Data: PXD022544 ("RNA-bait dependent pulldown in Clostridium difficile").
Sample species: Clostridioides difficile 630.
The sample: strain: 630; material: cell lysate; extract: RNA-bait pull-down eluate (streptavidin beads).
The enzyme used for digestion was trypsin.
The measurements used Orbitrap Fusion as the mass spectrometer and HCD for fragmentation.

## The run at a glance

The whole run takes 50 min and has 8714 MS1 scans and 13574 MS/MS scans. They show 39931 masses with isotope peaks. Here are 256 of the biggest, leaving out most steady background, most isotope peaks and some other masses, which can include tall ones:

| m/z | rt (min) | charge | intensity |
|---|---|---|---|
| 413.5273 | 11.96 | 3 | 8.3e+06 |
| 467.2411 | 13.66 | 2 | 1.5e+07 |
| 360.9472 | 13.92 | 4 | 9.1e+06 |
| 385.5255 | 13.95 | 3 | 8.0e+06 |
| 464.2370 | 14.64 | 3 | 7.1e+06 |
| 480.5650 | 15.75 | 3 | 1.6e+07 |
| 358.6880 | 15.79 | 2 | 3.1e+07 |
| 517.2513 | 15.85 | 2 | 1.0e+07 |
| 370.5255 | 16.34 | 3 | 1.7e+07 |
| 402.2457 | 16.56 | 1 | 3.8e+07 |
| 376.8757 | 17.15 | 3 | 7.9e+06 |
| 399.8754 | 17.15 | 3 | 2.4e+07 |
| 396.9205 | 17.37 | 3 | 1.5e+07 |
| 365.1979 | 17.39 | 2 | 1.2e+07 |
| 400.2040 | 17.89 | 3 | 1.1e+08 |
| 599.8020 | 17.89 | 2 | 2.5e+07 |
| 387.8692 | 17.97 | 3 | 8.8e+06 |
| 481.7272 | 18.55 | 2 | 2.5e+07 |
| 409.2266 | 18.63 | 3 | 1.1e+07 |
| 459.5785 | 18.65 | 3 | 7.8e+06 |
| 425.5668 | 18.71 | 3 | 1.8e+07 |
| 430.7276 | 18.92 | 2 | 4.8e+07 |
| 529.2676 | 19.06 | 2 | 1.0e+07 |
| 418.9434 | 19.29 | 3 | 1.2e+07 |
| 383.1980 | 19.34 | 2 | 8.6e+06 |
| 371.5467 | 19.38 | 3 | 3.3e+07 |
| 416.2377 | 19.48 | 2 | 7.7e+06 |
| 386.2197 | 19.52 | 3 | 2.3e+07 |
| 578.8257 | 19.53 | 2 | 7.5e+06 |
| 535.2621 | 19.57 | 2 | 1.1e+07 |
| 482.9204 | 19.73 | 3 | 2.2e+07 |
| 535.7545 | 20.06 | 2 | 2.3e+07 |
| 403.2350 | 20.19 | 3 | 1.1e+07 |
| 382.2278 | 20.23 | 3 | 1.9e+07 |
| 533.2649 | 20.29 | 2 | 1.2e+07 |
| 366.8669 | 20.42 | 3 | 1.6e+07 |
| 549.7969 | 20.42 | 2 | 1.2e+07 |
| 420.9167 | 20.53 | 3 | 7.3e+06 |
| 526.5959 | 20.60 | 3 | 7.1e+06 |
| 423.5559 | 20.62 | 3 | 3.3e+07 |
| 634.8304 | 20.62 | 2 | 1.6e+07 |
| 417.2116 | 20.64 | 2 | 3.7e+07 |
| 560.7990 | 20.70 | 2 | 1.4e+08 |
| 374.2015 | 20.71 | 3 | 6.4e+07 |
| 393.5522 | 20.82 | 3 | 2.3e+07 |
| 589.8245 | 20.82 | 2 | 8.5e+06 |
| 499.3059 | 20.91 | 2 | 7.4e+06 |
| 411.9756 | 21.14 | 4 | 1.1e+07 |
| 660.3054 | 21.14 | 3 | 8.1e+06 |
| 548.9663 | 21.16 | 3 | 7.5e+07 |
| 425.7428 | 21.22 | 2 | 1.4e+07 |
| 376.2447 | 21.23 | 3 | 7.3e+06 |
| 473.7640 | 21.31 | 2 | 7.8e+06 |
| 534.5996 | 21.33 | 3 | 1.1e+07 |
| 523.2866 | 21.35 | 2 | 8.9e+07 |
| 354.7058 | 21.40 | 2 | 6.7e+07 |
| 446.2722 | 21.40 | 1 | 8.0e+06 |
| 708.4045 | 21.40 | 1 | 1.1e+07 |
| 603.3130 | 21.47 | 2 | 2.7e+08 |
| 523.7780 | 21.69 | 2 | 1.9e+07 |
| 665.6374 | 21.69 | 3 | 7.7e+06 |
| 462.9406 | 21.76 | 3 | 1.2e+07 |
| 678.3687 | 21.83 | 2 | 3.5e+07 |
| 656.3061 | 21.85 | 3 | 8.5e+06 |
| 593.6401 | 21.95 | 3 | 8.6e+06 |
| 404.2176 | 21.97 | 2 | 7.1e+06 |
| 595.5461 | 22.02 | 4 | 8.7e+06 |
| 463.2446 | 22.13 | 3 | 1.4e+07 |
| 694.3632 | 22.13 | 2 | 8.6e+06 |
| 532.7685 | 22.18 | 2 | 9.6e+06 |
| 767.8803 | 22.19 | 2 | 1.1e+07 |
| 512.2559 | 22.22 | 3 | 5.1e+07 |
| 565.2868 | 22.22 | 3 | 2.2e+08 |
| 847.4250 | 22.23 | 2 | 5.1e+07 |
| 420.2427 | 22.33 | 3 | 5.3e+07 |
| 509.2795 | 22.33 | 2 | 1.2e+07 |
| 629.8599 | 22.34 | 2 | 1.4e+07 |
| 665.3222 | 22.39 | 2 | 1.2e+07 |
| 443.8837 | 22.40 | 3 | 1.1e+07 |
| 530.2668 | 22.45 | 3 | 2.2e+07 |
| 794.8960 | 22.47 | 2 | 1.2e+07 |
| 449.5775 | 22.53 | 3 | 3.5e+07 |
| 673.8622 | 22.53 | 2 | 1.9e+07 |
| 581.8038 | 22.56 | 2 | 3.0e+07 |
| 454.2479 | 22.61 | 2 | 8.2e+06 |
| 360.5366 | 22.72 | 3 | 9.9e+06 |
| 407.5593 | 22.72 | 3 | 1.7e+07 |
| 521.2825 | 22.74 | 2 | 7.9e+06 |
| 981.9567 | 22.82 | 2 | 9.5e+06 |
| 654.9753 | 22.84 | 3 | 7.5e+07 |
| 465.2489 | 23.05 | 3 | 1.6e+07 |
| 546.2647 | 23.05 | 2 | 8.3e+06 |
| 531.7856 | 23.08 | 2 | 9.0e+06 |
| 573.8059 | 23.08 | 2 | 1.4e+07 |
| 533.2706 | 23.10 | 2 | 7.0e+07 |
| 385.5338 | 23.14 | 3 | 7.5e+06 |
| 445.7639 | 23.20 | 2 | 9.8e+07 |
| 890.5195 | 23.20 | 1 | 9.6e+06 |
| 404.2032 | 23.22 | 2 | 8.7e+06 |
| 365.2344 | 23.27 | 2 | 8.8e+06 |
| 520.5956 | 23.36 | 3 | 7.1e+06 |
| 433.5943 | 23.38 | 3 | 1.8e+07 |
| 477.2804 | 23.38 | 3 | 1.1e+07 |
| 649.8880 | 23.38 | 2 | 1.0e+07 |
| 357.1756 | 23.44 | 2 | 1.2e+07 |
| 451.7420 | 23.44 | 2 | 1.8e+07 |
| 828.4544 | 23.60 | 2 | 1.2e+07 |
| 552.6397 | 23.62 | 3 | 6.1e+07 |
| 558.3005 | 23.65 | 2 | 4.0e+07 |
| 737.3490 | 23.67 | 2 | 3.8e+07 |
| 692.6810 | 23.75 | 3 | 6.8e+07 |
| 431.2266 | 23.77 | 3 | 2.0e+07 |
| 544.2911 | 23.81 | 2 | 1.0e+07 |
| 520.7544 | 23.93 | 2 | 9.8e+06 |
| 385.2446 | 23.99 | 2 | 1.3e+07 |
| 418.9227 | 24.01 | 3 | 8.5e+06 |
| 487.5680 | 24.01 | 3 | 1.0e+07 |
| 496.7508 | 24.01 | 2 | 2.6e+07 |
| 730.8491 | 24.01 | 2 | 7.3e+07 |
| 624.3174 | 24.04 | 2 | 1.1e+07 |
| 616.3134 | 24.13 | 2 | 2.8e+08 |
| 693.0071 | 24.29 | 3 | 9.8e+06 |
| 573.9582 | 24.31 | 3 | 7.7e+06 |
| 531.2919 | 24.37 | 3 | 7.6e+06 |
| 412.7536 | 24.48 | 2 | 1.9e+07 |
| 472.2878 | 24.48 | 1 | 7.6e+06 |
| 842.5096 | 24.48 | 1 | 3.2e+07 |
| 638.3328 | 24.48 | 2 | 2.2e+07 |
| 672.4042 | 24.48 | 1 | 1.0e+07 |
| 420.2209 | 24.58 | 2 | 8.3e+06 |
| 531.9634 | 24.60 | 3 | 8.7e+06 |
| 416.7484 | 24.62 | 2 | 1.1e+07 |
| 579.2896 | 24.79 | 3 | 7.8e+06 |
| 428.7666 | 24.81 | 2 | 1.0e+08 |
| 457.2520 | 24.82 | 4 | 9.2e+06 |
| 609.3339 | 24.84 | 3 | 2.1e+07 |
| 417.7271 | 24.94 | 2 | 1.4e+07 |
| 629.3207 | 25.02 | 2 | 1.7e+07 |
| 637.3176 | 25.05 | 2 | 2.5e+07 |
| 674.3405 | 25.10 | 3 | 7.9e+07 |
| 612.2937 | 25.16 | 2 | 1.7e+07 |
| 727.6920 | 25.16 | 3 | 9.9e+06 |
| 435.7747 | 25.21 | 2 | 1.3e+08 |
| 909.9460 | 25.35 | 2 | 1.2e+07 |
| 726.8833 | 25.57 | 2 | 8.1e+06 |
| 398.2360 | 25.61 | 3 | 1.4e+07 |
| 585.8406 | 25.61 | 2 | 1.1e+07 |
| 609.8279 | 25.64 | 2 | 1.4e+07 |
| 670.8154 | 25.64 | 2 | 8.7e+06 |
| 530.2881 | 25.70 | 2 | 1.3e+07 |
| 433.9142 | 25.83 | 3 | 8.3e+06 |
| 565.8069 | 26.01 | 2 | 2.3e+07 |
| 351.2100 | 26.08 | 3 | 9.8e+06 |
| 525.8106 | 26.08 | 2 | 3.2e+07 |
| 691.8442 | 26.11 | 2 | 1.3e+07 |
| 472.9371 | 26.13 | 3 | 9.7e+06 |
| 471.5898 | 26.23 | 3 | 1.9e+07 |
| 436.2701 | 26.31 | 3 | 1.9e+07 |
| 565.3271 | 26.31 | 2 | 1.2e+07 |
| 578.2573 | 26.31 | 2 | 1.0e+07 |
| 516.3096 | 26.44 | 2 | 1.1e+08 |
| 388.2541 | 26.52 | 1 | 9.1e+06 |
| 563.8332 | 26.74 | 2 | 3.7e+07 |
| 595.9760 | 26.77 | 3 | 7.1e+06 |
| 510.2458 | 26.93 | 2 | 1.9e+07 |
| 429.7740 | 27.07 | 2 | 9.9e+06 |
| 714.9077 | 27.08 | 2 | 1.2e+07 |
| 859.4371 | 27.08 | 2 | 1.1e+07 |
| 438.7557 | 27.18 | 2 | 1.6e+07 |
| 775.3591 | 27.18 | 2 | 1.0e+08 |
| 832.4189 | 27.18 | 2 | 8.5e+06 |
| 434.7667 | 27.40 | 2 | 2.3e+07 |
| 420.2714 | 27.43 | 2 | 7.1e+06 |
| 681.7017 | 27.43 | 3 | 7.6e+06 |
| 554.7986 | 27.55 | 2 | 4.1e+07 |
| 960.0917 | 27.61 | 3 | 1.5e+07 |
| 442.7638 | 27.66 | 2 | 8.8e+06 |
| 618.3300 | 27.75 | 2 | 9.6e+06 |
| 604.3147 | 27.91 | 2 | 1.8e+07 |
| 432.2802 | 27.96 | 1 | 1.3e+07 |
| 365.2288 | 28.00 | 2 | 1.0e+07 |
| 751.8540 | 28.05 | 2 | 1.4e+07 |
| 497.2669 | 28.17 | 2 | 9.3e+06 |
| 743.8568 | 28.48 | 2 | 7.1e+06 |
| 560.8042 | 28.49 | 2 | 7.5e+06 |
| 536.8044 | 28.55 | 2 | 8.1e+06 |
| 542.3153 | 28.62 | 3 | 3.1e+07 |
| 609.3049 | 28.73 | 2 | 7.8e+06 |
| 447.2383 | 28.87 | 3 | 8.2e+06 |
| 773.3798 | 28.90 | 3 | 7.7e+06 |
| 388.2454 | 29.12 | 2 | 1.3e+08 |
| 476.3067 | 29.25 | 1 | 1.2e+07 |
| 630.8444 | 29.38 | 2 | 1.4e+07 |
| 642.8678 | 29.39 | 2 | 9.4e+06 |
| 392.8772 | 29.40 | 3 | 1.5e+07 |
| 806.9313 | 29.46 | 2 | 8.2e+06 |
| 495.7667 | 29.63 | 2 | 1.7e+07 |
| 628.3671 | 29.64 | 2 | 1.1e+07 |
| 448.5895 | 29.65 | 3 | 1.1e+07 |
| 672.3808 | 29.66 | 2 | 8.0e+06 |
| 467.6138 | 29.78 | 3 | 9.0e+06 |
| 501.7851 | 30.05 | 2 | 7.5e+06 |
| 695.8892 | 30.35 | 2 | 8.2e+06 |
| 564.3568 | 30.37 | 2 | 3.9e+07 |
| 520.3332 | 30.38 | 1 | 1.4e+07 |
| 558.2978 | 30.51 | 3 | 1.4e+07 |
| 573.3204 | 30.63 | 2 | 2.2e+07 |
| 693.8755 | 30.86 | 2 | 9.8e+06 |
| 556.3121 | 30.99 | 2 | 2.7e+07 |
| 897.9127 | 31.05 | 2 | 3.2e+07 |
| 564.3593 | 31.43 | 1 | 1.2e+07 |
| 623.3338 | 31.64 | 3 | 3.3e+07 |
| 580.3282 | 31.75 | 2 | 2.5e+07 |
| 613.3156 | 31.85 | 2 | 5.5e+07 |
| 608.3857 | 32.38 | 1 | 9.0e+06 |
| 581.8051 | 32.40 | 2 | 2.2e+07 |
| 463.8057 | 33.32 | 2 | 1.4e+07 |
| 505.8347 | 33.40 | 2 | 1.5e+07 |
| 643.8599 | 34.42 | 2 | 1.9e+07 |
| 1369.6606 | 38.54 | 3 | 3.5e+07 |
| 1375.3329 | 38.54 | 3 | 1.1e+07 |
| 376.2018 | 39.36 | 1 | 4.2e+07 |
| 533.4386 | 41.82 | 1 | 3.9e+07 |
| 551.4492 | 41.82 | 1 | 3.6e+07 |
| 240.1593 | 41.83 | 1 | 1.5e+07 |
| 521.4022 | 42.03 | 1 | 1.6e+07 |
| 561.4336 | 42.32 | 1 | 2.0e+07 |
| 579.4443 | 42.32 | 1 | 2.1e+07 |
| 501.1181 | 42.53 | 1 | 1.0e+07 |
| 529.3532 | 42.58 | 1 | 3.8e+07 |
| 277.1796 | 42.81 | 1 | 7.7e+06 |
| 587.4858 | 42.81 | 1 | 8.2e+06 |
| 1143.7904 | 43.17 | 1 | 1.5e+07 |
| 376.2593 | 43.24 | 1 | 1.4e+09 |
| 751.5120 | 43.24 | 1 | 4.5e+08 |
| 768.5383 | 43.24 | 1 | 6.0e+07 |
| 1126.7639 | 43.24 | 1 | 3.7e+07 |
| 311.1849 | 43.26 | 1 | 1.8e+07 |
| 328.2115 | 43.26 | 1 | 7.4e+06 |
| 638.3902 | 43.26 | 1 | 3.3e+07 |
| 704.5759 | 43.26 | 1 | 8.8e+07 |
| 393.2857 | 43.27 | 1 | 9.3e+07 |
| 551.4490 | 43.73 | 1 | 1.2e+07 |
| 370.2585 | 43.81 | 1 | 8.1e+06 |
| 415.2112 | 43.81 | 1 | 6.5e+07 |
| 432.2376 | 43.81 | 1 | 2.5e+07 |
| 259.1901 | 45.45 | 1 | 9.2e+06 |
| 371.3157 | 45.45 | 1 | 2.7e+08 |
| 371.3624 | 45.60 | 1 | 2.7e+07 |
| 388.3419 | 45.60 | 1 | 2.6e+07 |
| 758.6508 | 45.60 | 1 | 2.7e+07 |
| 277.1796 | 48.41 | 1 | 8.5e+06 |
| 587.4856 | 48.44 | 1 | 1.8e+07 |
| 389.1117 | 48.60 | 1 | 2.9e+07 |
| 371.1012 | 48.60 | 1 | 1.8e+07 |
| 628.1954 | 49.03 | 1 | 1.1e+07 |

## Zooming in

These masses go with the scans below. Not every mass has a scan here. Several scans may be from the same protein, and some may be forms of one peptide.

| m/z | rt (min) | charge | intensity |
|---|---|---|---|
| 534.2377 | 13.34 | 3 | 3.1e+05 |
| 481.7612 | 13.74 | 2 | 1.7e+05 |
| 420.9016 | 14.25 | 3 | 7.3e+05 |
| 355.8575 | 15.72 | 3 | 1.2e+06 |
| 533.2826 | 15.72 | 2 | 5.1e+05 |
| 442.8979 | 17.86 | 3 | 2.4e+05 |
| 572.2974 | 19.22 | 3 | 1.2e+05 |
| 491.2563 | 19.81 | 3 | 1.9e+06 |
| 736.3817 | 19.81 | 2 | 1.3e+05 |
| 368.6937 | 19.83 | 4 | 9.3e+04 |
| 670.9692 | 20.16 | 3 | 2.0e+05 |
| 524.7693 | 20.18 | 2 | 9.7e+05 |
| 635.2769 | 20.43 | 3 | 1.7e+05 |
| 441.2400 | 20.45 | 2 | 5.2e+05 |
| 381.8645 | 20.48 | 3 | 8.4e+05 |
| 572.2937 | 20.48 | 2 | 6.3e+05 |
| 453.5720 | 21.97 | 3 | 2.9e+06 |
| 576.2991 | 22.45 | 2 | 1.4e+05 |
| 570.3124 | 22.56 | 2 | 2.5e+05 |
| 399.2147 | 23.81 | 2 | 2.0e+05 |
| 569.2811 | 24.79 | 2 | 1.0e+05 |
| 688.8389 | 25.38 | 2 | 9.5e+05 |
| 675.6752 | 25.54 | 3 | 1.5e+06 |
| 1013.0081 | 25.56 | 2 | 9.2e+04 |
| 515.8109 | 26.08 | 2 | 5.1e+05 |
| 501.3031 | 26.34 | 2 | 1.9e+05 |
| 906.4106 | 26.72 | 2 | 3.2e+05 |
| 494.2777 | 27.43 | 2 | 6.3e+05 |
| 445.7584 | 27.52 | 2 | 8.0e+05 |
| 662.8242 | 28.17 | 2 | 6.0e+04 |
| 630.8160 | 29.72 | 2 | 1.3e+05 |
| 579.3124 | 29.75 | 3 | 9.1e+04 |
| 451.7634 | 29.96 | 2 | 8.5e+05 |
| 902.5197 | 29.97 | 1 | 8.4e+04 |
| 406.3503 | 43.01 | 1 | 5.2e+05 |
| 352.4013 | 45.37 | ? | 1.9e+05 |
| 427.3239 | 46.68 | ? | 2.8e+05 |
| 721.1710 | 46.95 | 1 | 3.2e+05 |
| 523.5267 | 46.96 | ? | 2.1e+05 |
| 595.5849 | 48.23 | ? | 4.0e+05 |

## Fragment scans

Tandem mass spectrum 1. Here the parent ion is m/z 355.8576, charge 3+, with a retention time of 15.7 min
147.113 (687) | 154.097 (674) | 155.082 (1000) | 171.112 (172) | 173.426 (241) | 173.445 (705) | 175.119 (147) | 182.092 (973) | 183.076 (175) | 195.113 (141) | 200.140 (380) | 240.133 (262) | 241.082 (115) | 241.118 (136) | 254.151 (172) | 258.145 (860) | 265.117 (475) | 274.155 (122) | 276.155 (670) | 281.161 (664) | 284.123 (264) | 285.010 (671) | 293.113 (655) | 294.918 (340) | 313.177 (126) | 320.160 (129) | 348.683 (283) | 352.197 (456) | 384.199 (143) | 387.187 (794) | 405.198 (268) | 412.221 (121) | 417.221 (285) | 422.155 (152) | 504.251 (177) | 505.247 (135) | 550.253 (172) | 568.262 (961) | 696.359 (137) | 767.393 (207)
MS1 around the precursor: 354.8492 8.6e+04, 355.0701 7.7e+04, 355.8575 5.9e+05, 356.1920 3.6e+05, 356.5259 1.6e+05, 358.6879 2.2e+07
Interpreted peaks:
  147.11 y(1)
  276.16 y(2)
  405.20 y(3)
  568.26 y(4)
  696.36 y(5)
  348.68 y(5)^2
  767.39 y(6)
  384.20 y(6)^2
  258.15 y(2)-H2O
  387.19 y(3)-H2O
  550.25 y(4)-H2O
  182.09 b(2)-H2O
  183.08 b(2)-NH3
  281.16 b(3)-H2O
  352.20 b(4)-H2O
  171.11 internal-AV
  200.14 internal-AK
  265.12 internal-YE-CO
  293.11 internal-YE
  422.16 internal-YEE
Likeliest peptide: QAVAKYEEK
Match probability: 99%

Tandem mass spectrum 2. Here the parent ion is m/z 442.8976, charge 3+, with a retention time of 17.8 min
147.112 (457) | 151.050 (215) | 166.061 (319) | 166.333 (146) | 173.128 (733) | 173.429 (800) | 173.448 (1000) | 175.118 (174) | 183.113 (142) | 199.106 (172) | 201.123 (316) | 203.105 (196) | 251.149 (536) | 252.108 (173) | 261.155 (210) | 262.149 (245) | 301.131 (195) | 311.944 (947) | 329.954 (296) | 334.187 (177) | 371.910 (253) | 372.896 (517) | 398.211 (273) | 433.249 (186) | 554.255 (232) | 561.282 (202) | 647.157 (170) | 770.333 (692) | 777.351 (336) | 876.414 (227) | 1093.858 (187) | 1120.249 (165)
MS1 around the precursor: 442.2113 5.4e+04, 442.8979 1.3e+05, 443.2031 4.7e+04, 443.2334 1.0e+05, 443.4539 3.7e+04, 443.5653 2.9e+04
Interpreted peaks:
  147.11 y(1)
  261.16 y(2)
  398.21 y(3)
  561.28 y(4)
  777.35 y(6)
  876.41 y(7)
  251.15 b(2)
  334.19 b(3)-H2O
  433.25 b(4)-H2O
Likeliest peptide: IHTVVSEYHNK
Match probability: 99%

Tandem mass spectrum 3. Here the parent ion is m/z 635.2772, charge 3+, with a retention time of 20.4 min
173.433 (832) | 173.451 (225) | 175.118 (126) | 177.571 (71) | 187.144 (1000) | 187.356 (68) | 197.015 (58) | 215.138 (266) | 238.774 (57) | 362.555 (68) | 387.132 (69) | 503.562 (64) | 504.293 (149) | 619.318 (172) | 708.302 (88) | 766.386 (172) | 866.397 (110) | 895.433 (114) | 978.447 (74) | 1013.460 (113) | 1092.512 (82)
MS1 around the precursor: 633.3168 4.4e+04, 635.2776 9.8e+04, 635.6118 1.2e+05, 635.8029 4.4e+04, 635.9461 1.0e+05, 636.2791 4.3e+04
Interpreted peaks:
  175.12 y(1)
  504.29 y(4)
  619.32 y(5)
  766.39 y(6)
  895.43 y(7)
  215.14 b(2)
  1092.51 y(9)-CH4SO
  187.14 a(2)
Likeliest peptide: TLEQM(+15.99)ENM(+15.99)EFDNSKR
Match probability: 90%

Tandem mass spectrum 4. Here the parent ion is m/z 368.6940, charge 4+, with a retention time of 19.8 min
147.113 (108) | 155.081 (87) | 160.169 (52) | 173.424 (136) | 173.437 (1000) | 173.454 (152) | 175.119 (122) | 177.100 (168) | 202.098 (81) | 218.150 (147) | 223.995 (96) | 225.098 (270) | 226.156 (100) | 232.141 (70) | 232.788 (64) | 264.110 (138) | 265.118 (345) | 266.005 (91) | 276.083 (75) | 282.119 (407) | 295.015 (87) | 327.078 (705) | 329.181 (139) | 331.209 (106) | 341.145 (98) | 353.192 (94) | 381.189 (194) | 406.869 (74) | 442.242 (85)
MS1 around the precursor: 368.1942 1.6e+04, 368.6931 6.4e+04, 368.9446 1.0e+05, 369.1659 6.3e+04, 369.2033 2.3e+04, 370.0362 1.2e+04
Interpreted peaks:
  147.11 y(1)
  218.15 y(2)
  225.10 b(2)
  282.12 b(3)
  381.19 b(4)
  329.18 y(3)-H2O
  264.11 b(3)-H2O
  353.19 a(4)
  341.15 internal-PEN
Likeliest peptide: SHGVPENIYKEAK
Match probability: 90%

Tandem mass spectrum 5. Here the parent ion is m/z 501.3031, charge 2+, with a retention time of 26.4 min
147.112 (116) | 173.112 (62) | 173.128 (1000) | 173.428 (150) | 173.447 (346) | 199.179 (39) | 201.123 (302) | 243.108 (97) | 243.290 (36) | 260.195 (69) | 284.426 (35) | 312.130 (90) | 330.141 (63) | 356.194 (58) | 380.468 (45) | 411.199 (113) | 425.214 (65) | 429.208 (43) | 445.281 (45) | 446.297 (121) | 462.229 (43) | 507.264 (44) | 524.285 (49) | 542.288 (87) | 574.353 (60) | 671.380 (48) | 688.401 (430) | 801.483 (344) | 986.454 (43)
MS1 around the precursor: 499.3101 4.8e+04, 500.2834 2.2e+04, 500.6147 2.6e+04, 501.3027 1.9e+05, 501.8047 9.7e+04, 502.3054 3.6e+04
Interpreted peaks:
  147.11 y(1)
  260.20 y(2)
  446.30 y(4)
  574.35 y(5)
  688.40 y(6)
  801.48 y(7)
  201.12 b(2)
  173.13 a(2)
  243.11 internal-NQ
  312.13 internal-NQS-H2O
  330.14 internal-NQS
  356.19 internal-INQ
  429.21 internal-NQSV
Likeliest peptide: SLINQSVIK
Match probability: 99%

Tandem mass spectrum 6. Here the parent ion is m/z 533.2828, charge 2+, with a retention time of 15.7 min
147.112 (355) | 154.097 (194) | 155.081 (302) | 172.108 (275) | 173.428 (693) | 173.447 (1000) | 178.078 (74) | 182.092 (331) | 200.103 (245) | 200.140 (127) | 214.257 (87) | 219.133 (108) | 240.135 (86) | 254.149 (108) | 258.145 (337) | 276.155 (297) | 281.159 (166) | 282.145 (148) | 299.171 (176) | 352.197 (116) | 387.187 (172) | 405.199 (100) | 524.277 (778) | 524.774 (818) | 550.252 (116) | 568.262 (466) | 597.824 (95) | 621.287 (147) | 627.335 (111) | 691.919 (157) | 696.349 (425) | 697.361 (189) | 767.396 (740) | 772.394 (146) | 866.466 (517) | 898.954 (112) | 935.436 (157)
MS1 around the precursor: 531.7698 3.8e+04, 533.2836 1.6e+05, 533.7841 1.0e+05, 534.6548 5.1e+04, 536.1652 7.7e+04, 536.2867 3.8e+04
Same neutral mass as scan 1, at another charge and at about the same time. Shared peaks include that scan's y(1), y(2), y(3), y(4), y(5) and y(6).
Interpreted peaks:
  147.11 y(1)
  276.16 y(2)
  405.20 y(3)
  568.26 y(4)
  696.35 y(5)
  767.40 y(6)
  866.47 y(7)
  200.10 b(2)
  299.17 b(3)
  258.15 y(2)-H2O
  387.19 y(3)-H2O
  550.25 y(4)-H2O
  182.09 b(2)-H2O
  281.16 b(3)-H2O
  282.15 b(3)-NH3
  352.20 b(4)-H2O
  772.39 b(7)-H2O
  172.11 a(2)
  524.28 parent-H2O^2
  524.77 parent-NH3^2
  200.14 internal-AK
Likeliest peptide: QAVAKYEEK
Match probability: 99%

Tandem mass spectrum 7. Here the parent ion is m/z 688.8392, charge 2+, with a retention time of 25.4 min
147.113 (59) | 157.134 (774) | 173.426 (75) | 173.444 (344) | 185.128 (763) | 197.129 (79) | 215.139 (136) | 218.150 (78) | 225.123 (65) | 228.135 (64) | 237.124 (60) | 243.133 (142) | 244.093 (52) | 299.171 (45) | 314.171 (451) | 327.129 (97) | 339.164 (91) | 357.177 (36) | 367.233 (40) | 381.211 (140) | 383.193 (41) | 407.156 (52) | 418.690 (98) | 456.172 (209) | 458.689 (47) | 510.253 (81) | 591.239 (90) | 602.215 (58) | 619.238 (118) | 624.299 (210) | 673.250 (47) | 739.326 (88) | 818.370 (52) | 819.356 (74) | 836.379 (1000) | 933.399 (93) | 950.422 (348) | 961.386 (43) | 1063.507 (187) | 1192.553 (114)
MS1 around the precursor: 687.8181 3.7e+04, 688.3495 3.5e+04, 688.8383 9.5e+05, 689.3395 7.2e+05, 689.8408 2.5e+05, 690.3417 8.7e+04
Interpreted peaks:
  147.11 y(1)
  218.15 y(2)
  381.21 y(3)
  510.25 y(4)
  624.30 y(5)
  739.33 y(6)
  836.38 y(7)
  418.69 y(7)^2
  950.42 y(8)
  1063.51 y(9)
  1192.55 y(10)
  185.13 b(2)
  314.17 b(3)
  818.37 y(7)-H2O
  819.36 y(7)-NH3
  933.40 y(8)-NH3
  157.13 a(2)
  215.14 internal-LE-CO
  225.12 internal-LE-H2O
  228.14 internal-LN
  243.13 internal-LE
  244.09 internal-NE
  327.13 internal-NPD
  339.16 internal-ELN-H2O
  357.18 internal-ELN
  407.16 internal-NEY
  456.17 internal-PDNE
  619.24 internal-PDNEY
Likeliest peptide: ALELNPDNEYAK
Match probability: 99%

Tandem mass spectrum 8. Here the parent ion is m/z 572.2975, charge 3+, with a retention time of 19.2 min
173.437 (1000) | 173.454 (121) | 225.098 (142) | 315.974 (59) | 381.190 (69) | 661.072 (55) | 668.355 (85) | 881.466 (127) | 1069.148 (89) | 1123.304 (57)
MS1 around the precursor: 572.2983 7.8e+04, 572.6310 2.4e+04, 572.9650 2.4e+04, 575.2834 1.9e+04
Interpreted peaks:
  881.47 y(7)
  225.10 b(2)
  381.19 b(4)
Likeliest peptide: SHGVPENIYKEAKDK
Match probability: 60%

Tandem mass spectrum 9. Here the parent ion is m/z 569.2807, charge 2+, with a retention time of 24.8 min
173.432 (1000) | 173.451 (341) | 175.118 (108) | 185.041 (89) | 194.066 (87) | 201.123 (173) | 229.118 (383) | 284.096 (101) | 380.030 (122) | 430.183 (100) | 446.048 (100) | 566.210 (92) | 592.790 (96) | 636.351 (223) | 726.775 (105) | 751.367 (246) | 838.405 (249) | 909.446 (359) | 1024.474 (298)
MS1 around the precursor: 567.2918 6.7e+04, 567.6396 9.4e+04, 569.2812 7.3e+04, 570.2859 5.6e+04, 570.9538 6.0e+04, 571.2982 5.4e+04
Interpreted peaks:
  175.12 y(1)
  636.35 y(5)
  751.37 y(6)
  838.41 y(7)
  909.45 y(8)
  1024.47 y(9)
  229.12 b(2)
  201.12 a(2)
Likeliest peptide: IDASDAYNLR
Match probability: 99%

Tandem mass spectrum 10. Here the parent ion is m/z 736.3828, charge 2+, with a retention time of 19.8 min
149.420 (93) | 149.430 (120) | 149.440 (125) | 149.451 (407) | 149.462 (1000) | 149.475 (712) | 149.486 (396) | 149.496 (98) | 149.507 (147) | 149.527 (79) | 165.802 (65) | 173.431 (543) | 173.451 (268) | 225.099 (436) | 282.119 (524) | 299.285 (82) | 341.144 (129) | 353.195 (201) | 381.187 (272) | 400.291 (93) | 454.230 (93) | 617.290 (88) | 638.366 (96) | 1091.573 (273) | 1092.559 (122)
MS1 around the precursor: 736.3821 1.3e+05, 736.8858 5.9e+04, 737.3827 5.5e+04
The same neutral mass as scan 4, in a different charge state and at about the same time. Shared peaks include scan 4's b(2), b(3) and b(4).
Interpreted peaks:
  1091.57 y(9)
  225.10 b(2)
  282.12 b(3)
  381.19 b(4)
  353.20 a(4)
  341.14 internal-PEN
  454.23 internal-PENI
  617.29 internal-PENIY
Likeliest peptide: SHGVPENIYKEAK
Match probability: 90%

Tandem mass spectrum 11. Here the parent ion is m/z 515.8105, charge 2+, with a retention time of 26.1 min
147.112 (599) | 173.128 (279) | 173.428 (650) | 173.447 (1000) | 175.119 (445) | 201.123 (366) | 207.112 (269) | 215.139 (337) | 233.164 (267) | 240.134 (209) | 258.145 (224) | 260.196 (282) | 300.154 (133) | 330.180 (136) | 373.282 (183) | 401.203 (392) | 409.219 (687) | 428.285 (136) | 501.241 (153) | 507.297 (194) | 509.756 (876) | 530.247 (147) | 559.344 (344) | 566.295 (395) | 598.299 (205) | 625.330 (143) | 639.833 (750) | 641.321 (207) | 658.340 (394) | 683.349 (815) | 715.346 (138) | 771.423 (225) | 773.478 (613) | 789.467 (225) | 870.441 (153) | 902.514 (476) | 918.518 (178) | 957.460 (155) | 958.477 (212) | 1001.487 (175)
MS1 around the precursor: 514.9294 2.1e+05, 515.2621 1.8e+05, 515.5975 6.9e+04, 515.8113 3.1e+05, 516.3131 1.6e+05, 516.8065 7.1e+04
Interpreted peaks:
  147.11 y(1)
  260.20 y(2)
  373.28 y(3)
  559.34 y(5)
  773.48 y(7)
  902.51 y(8)
  258.15 b(2)
  658.34 b(6)
  771.42 b(7)
  240.13 b(2)-H2O
  507.30 parent-NH3^2
  300.15 internal-IAD
  401.20 internal-TIAD
Likeliest peptide: KETIADIIK
Match probability: 99%

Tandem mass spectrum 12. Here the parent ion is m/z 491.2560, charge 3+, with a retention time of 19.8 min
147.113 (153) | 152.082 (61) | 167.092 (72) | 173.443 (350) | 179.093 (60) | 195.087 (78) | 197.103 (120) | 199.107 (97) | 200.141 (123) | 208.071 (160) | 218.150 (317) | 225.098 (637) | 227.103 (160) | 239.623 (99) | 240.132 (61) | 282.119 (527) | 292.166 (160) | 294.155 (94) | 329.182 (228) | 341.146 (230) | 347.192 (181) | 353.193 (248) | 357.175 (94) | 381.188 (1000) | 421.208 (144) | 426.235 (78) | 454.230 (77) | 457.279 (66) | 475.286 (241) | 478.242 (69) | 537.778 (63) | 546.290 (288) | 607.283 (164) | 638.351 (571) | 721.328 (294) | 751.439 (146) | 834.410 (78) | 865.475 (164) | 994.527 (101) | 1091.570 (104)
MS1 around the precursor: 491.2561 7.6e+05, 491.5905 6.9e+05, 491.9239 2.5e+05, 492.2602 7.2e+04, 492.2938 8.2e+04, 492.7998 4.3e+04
Same neutral mass as scan 4, at another charge and at about the same time. Shared peaks include that scan's b(2), b(3), b(4), y(1) and y(2).
Interpreted peaks:
  147.11 y(1)
  218.15 y(2)
  347.19 y(3)
  475.29 y(4)
  638.35 y(5)
  751.44 y(6)
  865.48 y(7)
  994.53 y(8)
  1091.57 y(9)
  546.29 y(9)^2
  225.10 b(2)
  282.12 b(3)
  381.19 b(4)
  478.24 b(5)
  239.62 b(5)^2
  607.28 b(6)
  721.33 b(7)
  834.41 b(8)
  200.14 y(2)-H2O
  329.18 y(3)-H2O
  457.28 y(4)-H2O
  537.78 y(9)-NH3^2
  197.10 a(2)
  353.19 a(4)
  167.09 internal-HG-CO
  195.09 internal-HG
  199.11 internal-PE-CO
  227.10 internal-PE
  292.17 internal-YK
  294.16 internal-HGV
  341.15 internal-PEN
  357.18 internal-ENI
  421.21 internal-YKE
  454.23 internal-PENI
Likeliest peptide: SHGVPENIYKEAK
Match probability: 99%

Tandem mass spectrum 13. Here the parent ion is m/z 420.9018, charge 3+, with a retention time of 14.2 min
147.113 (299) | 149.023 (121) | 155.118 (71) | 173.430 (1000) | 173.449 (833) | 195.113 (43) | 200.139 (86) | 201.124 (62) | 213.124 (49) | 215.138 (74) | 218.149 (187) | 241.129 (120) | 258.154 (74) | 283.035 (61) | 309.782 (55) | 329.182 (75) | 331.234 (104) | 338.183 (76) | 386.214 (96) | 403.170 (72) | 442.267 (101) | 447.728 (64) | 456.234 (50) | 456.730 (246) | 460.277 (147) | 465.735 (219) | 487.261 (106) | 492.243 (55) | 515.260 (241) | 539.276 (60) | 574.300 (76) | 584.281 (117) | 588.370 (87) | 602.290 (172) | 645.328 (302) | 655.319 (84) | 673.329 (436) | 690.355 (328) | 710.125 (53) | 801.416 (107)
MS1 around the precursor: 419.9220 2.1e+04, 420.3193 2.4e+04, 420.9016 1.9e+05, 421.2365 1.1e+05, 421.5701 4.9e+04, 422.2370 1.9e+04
Interpreted peaks:
  147.11 y(1)
  218.15 y(2)
  331.23 y(3)
  460.28 y(4)
  588.37 y(5)
  258.15 b(2)
  386.21 b(3)
  515.26 b(4)
  602.29 b(5)
  673.33 b(6)
  801.42 b(7)
  465.74 b(8)^2
  200.14 y(2)-H2O
  201.12 y(2)-NH3
  442.27 y(4)-H2O
  241.13 b(2)-NH3
  584.28 b(5)-H2O
  655.32 b(6)-H2O
  456.73 b(8)-H2O^2
  487.26 a(4)
  645.33 a(6)
  329.18 internal-AKE
Likeliest peptide: TRQESAKELAK
Match probability: 99%

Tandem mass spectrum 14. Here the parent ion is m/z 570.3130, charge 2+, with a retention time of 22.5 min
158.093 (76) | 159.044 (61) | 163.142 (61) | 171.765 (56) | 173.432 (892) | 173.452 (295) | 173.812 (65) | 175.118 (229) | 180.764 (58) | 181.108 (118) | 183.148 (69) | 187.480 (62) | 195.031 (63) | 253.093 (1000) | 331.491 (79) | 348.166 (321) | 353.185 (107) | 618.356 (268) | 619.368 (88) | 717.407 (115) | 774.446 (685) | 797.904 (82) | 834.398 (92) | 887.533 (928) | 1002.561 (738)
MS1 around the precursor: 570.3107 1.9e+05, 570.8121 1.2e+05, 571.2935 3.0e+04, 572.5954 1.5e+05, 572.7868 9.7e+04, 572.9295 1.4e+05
Interpreted peaks:
  175.12 y(1)
  618.36 y(6)
  774.45 y(8)
  887.53 y(9)
  1002.56 y(10)
  253.09 b(2)
  158.09 y(1)-NH3
  348.17 b(3)-H2O
Likeliest peptide: HDLGVSAATIR
Match probability: 99%

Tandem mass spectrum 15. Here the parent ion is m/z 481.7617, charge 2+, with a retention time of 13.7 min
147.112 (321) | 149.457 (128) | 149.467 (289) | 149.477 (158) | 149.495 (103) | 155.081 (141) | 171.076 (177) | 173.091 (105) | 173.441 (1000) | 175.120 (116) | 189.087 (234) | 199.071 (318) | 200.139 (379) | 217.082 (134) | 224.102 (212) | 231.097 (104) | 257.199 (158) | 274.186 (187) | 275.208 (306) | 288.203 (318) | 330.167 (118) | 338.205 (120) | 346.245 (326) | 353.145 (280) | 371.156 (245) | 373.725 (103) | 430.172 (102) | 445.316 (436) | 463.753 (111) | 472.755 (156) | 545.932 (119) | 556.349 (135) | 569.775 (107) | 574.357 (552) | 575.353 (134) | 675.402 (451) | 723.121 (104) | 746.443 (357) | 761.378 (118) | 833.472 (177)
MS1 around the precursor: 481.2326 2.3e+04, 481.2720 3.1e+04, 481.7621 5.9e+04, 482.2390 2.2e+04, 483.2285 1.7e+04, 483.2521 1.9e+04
Interpreted peaks:
  147.11 y(1)
  275.21 y(2)
  346.25 y(3)
  445.32 y(4)
  574.36 y(5)
  675.40 y(6)
  338.21 y(6)^2
  746.44 y(7)
  373.73 y(7)^2
  833.47 y(8)
  217.08 b(2)
  257.20 y(2)-H2O
  556.35 y(5)-H2O
  199.07 b(2)-H2O
  371.16 b(4)-H2O
  189.09 a(2)
  472.76 parent-H2O^2
  155.08 internal-AT-H2O
  173.09 internal-AT
  200.14 internal-AK
  231.10 internal-TE
  330.17 internal-TEV
Likeliest peptide: ESATEVAKK
Match probability: 99%

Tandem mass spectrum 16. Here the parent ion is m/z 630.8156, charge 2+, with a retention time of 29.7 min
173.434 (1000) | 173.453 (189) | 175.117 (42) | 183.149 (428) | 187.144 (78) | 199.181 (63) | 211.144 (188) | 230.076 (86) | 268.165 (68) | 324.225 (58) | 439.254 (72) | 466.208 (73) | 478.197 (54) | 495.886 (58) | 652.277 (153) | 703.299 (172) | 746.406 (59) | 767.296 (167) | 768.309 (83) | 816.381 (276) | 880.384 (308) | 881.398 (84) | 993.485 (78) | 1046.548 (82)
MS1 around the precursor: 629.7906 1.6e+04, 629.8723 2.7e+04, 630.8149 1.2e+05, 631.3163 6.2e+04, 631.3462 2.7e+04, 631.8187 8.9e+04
Interpreted peaks:
  175.12 y(1)
  466.21 y(4)
  652.28 y(6)
  767.30 y(7)
  880.38 y(8)
  993.49 y(9)
  268.17 b(3)
  703.30 y(7)-CH4SO
  816.38 y(8)-CH4SO
  439.25 internal-PILD
Likeliest peptide: GLPILDADSM(+15.99)GR
Match probability: 99%

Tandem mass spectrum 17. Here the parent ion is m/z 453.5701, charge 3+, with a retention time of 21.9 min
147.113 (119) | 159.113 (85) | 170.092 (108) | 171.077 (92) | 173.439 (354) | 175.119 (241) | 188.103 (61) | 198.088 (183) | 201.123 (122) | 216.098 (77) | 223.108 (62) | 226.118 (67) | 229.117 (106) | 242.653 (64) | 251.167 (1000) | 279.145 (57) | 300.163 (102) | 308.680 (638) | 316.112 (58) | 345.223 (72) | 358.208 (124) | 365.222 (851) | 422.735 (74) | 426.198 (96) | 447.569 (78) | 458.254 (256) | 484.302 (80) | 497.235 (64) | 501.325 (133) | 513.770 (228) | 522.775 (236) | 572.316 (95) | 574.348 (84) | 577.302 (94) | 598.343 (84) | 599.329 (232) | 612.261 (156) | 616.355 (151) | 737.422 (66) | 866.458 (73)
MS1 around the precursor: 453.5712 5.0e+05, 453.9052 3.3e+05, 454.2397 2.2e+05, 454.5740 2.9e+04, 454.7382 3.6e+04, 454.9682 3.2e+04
Interpreted peaks:
  147.11 y(1)
  574.35 y(5)
  737.42 y(6)
  866.46 y(7)
  223.11 a(2)
  447.57 parent-H2O^3
Likeliest peptide: YSNKEYTNLVK
Match probability: 90%

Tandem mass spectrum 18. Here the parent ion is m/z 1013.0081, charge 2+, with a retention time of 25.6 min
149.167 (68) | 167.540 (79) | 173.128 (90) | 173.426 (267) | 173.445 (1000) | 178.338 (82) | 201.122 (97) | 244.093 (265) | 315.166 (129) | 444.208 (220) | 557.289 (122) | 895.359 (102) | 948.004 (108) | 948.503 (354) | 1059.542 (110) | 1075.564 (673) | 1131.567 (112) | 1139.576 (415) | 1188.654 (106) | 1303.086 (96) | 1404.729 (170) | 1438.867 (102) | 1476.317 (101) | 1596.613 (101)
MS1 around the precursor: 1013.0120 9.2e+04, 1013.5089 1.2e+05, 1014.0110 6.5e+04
Interpreted peaks:
  1139.58 y(9)
  201.12 b(2)
  315.17 b(3)
  444.21 b(4)
  557.29 b(5)
  1075.56 y(9)-CH4SO
  1404.73 y(12)-CH4SO
  173.13 a(2)
Likeliest peptide: TVNEIDTIPNHENM(+15.99)IIR
Match probability: 90%

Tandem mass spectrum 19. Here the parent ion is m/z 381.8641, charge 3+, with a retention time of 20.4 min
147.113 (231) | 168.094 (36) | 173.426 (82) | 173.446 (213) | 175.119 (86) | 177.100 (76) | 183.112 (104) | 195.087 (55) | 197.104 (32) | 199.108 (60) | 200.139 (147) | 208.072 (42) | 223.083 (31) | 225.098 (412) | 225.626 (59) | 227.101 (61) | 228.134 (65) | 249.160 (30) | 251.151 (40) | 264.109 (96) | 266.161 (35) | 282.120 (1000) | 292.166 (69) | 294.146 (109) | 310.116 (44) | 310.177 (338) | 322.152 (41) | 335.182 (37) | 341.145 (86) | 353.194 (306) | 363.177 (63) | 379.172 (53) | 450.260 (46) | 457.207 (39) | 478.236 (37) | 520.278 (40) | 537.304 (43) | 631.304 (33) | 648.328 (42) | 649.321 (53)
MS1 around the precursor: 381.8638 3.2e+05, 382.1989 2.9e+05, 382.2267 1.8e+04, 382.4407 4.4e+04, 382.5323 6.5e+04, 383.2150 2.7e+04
Relative to scan 12, this peptide measures about 328.18 Da lighter. Shared peaks include scan 12's b(2), b(3), b(5) and y(1). Shifted by that mass: scan 12's y(5) to 310.18 (y(2) here), y(7) to 537.30 (y(4) here).
Interpreted peaks:
  147.11 y(1)
  310.18 y(2)
  537.30 y(4)
  225.10 b(2)
  282.12 b(3)
  478.24 b(5)
  292.17 y(2)-H2O
  520.28 y(4)-NH3
  648.33 y(5)-H2O
  649.32 y(5)-NH3
  264.11 b(3)-H2O
  363.18 b(4)-H2O
  197.10 a(2)
  195.09 internal-HG
  199.11 internal-PE-CO
  200.14 internal-NI-CO
  227.10 internal-PE
  228.13 internal-NI
  341.15 internal-PEN
Likeliest peptide: SHGVPENIYK
Match probability: 99%

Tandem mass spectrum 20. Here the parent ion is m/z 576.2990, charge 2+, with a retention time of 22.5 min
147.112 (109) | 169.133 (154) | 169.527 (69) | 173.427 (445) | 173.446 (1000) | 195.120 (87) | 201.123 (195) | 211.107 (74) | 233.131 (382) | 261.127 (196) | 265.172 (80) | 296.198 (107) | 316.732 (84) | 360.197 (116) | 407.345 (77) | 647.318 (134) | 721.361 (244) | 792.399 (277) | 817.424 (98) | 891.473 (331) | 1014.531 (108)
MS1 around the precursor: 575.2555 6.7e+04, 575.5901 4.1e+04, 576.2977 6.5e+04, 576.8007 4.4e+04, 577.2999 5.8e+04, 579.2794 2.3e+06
Interpreted peaks:
  721.36 y(7)
  792.40 y(8)
  891.47 y(9)
  261.13 b(2)
  360.20 b(3)
  647.32 y(6)-NH3
  296.20 b(3)-CH4SO
  233.13 a(2)
Likeliest peptide: M(+15.99)IVAGASAYPR
Match probability: 70%

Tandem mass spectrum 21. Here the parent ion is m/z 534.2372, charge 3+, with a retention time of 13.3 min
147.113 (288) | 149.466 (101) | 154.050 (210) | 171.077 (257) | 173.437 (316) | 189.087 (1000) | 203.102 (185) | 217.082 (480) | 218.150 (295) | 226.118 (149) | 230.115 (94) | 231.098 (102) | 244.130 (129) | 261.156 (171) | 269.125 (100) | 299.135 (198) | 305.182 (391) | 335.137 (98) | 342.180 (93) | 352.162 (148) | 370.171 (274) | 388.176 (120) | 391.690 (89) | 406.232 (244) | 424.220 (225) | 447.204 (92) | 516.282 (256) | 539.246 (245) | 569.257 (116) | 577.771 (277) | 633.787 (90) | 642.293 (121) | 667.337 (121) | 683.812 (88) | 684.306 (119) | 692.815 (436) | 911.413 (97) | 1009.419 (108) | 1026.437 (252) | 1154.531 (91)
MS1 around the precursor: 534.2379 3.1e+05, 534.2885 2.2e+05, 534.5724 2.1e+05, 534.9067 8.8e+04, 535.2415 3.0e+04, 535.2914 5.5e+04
Interpreted peaks:
  147.11 y(1)
  261.16 y(2)
  424.22 y(3)
  539.25 y(4)
  667.34 y(5)
  391.69 y(6)^2
  911.41 y(7)
  1026.44 y(8)
  1154.53 y(9)
  577.77 y(9)^2
  642.29 y(10)^2
  692.82 y(11)^2
  217.08 b(2)
  244.13 y(2)-NH3
  447.20 y(7)-H2O^2
  1009.42 y(8)-NH3
  569.26 y(9)-NH3^2
  683.81 y(11)-H2O^2
  684.31 y(11)-NH3^2
  189.09 a(2)
  203.10 internal-ET-CO
  231.10 internal-ET
Likeliest peptide: SETEKDEDKDYNK
Match probability: 99%

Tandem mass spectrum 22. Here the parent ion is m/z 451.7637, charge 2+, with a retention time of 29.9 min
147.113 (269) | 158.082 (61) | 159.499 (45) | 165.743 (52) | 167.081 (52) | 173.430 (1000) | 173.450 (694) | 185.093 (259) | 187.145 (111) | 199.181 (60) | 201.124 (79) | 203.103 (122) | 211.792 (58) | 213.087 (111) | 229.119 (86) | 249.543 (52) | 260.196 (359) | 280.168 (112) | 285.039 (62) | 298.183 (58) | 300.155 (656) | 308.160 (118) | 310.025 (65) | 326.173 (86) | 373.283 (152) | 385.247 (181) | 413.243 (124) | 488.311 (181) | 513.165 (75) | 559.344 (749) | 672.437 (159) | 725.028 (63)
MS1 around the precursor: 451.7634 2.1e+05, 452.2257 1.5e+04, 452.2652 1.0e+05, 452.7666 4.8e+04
Against scan 11, the neutral mass is about 128.09 Da lighter. Shared peaks include scan 11's y(1), y(2), y(3) and y(5).
Interpreted peaks:
  147.11 y(1)
  260.20 y(2)
  373.28 y(3)
  488.31 y(4)
  559.34 y(5)
  672.44 y(6)
  213.09 b(2)-H2O
  326.17 b(3)-H2O
  203.10 a(2)
  300.16 internal-IAD
  413.24 internal-IADI
Likeliest peptide: ETIADIIK
Match probability: 99%

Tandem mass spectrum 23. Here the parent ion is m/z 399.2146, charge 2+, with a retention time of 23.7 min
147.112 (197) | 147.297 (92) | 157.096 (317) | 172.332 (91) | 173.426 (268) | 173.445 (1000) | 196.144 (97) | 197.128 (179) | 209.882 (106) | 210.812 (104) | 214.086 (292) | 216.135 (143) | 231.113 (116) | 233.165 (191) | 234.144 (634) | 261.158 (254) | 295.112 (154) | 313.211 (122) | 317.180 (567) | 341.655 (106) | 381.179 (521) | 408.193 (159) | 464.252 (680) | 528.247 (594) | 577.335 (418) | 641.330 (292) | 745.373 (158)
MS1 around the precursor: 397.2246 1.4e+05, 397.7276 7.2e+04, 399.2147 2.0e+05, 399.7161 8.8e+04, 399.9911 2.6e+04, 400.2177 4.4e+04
Interpreted peaks:
  147.11 y(1)
  234.14 y(2)
  381.18 y(3)
  528.25 y(4)
  641.33 y(5)
  157.10 b(2)
  216.14 y(2)-H2O
  317.18 y(3)-CH4SO
  464.25 y(4)-CH4SO
  577.34 y(5)-CH4SO
  408.19 internal-IFM(+15.99)
Likeliest peptide: GVIFM(+15.99)SK
Match probability: 99%

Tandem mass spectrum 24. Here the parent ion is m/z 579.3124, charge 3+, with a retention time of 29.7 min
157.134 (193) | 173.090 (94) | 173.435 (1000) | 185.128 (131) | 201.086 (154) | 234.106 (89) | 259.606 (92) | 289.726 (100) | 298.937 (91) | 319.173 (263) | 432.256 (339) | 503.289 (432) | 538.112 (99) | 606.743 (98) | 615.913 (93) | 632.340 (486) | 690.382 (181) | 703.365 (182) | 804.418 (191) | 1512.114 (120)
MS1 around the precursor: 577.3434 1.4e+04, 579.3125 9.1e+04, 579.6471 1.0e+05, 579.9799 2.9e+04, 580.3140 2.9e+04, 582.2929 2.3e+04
Interpreted peaks:
  319.17 y(3)
  432.26 y(4)
  503.29 y(5)
  632.34 y(6)
  703.37 y(7)
  804.42 y(8)
  185.13 b(2)
  690.38 b(6)
  157.13 a(2)
  173.09 internal-TA
  201.09 internal-AE
Likeliest peptide: AIVKDYIETAEAIGSR
Match probability: 99%

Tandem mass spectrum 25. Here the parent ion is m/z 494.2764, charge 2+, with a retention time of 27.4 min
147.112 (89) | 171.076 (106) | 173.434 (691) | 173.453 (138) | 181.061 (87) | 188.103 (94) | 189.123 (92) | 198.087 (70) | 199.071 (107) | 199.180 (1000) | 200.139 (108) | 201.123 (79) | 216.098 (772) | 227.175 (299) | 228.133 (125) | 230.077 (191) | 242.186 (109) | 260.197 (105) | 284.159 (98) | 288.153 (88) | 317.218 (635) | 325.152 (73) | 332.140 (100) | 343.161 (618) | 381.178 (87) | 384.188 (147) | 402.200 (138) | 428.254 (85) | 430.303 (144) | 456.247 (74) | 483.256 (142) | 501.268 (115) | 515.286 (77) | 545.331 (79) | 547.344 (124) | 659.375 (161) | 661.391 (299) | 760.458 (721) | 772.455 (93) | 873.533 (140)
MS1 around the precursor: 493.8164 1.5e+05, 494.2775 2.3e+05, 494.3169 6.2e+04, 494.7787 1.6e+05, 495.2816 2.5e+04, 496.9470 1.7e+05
Interpreted peaks:
  189.12 y(2)
  317.22 y(3)
  430.30 y(4)
  545.33 y(5)
  659.38 y(6)
  772.46 y(7)
  216.10 b(2)
  198.09 b(2)-H2O
  199.07 b(2)-NH3
  188.10 a(2)
  343.16 internal-LND
  456.25 internal-LNDI
Likeliest peptide: TNLNDIKGL
Match probability: 98%

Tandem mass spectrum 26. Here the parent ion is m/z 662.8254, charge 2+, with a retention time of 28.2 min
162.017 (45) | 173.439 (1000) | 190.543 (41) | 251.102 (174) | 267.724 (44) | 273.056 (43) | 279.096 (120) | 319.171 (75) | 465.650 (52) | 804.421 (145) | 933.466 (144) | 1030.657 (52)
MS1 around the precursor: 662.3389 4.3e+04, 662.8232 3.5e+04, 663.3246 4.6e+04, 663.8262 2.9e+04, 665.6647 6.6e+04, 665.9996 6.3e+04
Against scan 24, this peptide measures about 411.28 Da lighter. The peaks in common include that scan's y(3) and y(8). Moved by the same mass: scan 24's b(6) to 279.10 (b(2) here).
Interpreted peaks:
  319.17 y(3)
  804.42 y(8)
  933.47 y(9)
  279.10 b(2)
  251.10 a(2)
Likeliest peptide: DYIETAEAIGSR
Match probability: 90%

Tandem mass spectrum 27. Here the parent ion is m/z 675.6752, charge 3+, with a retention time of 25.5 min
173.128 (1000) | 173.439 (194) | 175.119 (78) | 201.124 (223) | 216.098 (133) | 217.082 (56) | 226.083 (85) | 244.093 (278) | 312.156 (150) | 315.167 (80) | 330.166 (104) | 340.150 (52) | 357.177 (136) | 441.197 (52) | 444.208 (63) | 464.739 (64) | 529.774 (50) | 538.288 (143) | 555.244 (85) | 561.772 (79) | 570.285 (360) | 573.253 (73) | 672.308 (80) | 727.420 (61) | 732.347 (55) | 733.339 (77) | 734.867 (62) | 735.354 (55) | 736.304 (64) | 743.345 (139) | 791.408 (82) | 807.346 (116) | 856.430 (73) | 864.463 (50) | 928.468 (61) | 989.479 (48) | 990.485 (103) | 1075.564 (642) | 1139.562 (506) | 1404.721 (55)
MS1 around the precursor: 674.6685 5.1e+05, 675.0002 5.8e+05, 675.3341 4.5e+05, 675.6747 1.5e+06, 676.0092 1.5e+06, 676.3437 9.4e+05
Same neutral mass as scan 18, at another charge and at about the same time. Shared peaks include scan 18's b(2), b(3), b(4) and y(9).
Interpreted peaks:
  175.12 y(1)
  791.41 y(6)
  928.47 y(7)
  464.74 y(7)^2
  1139.56 y(9)
  570.29 y(9)^2
  734.87 y(12)^2
  201.12 b(2)
  315.17 b(3)
  444.21 b(4)
  1075.56 y(9)-CH4SO
  538.29 y(9)-CH4SO^2
  561.77 y(9)-NH3^2
  1404.72 y(12)-CH4SO
  173.13 a(2)
  216.10 internal-NE-CO
  217.08 internal-DT
  226.08 internal-NE-H2O
  244.09 internal-NE
  312.16 internal-IDT-H2O
  330.17 internal-IDT
  357.18 internal-NEI
Likeliest peptide: TVNEIDTIPNHENM(+15.99)IIR
Match probability: 99%

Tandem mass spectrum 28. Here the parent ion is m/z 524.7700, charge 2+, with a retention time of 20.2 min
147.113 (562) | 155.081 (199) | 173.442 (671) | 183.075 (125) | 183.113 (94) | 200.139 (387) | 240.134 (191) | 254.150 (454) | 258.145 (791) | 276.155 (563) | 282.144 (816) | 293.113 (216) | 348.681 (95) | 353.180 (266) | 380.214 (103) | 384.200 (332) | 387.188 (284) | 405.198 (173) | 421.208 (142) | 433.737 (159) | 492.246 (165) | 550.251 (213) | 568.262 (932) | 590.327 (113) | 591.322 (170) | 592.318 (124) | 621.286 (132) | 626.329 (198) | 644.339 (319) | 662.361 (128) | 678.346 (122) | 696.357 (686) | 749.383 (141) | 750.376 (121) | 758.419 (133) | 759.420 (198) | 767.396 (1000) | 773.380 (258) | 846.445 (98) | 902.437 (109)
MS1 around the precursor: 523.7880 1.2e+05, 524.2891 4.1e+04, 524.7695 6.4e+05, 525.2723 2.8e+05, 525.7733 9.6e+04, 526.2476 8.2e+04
Compared with scan 1, the neutral mass is about 17.03 Da lighter. Recurring here: scan 1's y(1), y(2), y(3), y(4), y(5), y(5)^2, y(6) and y(6)^2.
Interpreted peaks:
  147.11 y(1)
  276.16 y(2)
  405.20 y(3)
  568.26 y(4)
  696.36 y(5)
  348.68 y(5)^2
  767.40 y(6)
  384.20 y(6)^2
  433.74 y(7)^2
  183.08 b(2)
  282.14 b(3)
  353.18 b(4)
  644.34 b(6)
  773.38 b(7)
  387.19 b(7)^2
  902.44 b(8)
  258.15 y(2)-H2O
  550.25 y(4)-H2O
  678.35 y(5)-H2O
  749.38 y(6)-H2O
  750.38 y(6)-NH3
  626.33 b(6)-H2O
  155.08 a(2)
  254.15 a(3)
  200.14 internal-AK
  293.11 internal-YE
  421.21 internal-KYE
  492.25 internal-AKYE
Likeliest peptide: (-17.03)-QAVAKYEEK
Match probability: 99%

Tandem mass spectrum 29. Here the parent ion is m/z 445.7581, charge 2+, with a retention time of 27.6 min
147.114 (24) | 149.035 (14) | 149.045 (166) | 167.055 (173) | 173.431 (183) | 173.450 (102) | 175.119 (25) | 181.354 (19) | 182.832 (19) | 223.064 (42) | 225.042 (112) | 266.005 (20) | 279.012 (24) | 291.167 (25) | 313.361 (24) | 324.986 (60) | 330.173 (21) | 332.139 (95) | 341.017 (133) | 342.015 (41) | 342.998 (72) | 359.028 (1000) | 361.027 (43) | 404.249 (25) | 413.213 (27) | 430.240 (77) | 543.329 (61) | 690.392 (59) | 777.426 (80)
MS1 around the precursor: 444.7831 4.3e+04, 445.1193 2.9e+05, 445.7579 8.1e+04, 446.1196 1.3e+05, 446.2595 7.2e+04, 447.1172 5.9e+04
Interpreted peaks:
  175.12 y(1)
  430.24 y(4)
  543.33 y(5)
  690.39 y(6)
  777.43 y(7)
  413.21 y(4)-NH3
Likeliest peptide: ISFIGPTR
Match probability: 90%

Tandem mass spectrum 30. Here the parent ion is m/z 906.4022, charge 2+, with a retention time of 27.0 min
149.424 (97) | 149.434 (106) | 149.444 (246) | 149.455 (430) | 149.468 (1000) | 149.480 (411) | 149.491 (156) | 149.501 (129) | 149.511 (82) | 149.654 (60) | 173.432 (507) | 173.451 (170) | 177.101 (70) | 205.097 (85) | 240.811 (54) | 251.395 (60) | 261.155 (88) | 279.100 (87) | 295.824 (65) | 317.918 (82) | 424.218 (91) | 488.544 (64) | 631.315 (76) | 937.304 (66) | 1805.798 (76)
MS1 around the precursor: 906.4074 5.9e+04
Interpreted peaks: nothing assigned
Likeliest peptide: no peptide assigned

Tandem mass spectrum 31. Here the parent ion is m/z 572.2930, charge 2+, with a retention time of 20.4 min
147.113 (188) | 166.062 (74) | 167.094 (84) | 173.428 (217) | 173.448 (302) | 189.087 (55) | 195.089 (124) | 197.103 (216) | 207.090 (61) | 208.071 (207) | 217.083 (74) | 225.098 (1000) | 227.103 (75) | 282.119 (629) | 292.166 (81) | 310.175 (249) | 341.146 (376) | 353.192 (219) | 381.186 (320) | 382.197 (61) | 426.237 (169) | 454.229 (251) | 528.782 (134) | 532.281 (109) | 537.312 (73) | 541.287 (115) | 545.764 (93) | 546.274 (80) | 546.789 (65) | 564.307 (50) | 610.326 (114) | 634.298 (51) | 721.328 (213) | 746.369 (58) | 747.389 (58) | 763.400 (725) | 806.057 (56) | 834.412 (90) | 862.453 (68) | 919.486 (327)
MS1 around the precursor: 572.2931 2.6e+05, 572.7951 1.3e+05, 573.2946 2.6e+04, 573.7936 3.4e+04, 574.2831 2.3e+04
Same neutral mass as scan 19, at another charge and at about the same time. Recurring here: scan 19's b(2), b(3), y(1), y(2) and y(4).
Interpreted peaks:
  147.11 y(1)
  310.18 y(2)
  537.31 y(4)
  763.40 y(6)
  382.20 y(6)^2
  862.45 y(7)
  919.49 y(8)
  528.78 y(9)^2
  225.10 b(2)
  282.12 b(3)
  381.19 b(4)
  721.33 b(7)
  834.41 b(8)
  292.17 y(2)-H2O
  746.37 y(6)-NH3
  207.09 b(2)-H2O
  197.10 a(2)
  353.19 a(4)
  167.09 internal-HG-CO
  195.09 internal-HG
  227.10 internal-PE
  341.15 internal-PEN
  454.23 internal-PENI
Likeliest peptide: SHGVPENIYK
Match probability: 99%

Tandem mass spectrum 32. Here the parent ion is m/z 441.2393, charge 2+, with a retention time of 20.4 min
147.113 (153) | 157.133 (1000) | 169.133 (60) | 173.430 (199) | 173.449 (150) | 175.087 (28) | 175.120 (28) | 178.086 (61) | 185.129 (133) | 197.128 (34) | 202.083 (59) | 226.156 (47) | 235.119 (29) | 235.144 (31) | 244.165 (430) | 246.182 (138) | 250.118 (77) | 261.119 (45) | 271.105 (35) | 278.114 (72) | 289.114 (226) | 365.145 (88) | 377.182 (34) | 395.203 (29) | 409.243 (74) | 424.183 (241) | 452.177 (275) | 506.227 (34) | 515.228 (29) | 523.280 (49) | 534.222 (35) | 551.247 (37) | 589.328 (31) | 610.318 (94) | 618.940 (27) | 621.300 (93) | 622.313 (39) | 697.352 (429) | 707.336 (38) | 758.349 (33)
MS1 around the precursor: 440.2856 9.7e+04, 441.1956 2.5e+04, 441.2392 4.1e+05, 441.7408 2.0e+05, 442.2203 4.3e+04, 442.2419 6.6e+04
Interpreted peaks:
  147.11 y(1)
  246.18 y(2)
  409.24 y(3)
  523.28 y(4)
  610.32 y(5)
  697.35 y(6)
  185.13 b(2)
  157.13 a(2)
  244.17 a(3)
  202.08 internal-SN
  250.12 internal-NY-CO
  271.11 internal-SSN-H2O
  278.11 internal-NY
  289.11 internal-SSN
  365.15 internal-SNY
  377.18 internal-NYV
  452.18 internal-SSNY
Likeliest peptide: ALSSNYVK
Match probability: 99%

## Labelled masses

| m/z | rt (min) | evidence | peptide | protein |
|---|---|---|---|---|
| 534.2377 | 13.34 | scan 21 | SETEKDEDKDYNK | Lipoprotein (Q18B93) |
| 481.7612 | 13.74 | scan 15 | ESATEVAKK | Lipoprotein (Q18B93) |
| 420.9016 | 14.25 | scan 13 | TRQESAKELAK | ispH |
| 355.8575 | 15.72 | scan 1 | QAVAKYEEK | ispH |
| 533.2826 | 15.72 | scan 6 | QAVAKYEEK | ispH |
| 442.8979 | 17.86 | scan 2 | IHTVVSEYHNK | ispH |
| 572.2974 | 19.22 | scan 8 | SHGVPENIYKEAKDK (uncertain) | ispH, if the peptide is right |
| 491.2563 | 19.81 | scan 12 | SHGVPENIYKEAK | ispH |
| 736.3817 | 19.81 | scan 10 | SHGVPENIYKEAK | ispH |
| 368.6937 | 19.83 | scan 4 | SHGVPENIYKEAK | ispH |
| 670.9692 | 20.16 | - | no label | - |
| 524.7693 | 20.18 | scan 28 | (-17.03)-QAVAKYEEK | ispH |
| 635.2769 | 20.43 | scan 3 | TLEQM(+15.99)ENM(+15.99)EFDNSKR | ispH |
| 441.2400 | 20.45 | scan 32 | ALSSNYVK | Lipoprotein (Q18B93) |
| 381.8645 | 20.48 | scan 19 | SHGVPENIYK | ispH |
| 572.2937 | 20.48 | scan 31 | SHGVPENIYK | ispH |
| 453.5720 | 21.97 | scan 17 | YSNKEYTNLVK | Lipoprotein (Q18B93) |
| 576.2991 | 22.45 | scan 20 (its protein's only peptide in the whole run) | M(+15.99)IVAGASAYPR (uncertain) | glyA, if the peptide is right (rests on one peptide) |
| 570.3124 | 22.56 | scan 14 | HDLGVSAATIR | hrcA |
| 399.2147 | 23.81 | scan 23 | GVIFM(+15.99)SK | Lipoprotein (Q18B93) |
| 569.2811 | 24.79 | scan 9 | IDASDAYNLR | Lipoprotein (Q18B93) |
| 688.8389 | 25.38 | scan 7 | ALELNPDNEYAK | Lipoprotein (Q18B93) |
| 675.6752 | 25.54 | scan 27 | TVNEIDTIPNHENM(+15.99)IIR | ispH |
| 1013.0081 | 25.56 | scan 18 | TVNEIDTIPNHENM(+15.99)IIR | ispH |
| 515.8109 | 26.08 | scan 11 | KETIADIIK | hrcA |
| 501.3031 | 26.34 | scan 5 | SLINQSVIK | hrcA |
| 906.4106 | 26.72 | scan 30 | no label | - |
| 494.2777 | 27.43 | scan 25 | TNLNDIKGL | Lipoprotein (Q18B93) |
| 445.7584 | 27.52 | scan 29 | ISFIGPTR | hrcA |
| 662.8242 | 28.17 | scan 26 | DYIETAEAIGSR | hrcA |
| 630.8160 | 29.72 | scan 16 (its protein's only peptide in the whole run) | GLPILDADSM(+15.99)GR | DUF917 domain-containing protein (Q186S6) (rests on one peptide) |
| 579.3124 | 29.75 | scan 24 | AIVKDYIETAEAIGSR | hrcA |
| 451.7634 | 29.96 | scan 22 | ETIADIIK | hrcA |
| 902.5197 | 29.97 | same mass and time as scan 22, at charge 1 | ETIADIIK | hrcA |
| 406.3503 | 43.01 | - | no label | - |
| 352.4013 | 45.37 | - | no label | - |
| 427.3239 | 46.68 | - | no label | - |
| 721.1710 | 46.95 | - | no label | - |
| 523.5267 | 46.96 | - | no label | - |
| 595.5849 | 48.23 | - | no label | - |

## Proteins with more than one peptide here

- Scans 1, 2, 3, 4, 6, 10, 12, 13, 18, 19, 27, 28 and 31: 7 peptides of 4-hydroxy-3-methylbut-2-enyl diphosphate reductase (ispH, Q187C6). These scans cover residues 44-52, 56-85, 102-112, 143-157 and 197-207 of its 279 residues. Scan 8 may belong here too.
- Scans 5, 11, 14, 22, 24, 26 and 29: 7 peptides of Heat-inducible transcription repressor HrcA (hrcA, Q182F0). These scans cover residues 13-28, 34-44, 129-137, 262-270 and 312-319 of its 339 residues.
- Scans 7, 9, 15, 17, 21, 23, 25 and 32: 8 peptides of Lipoprotein (CD630_12320, Q18B93). These scans cover residues 27-35, 94-104, 146-153, 157-169, 224-240 and 253-273 of its 273 residues.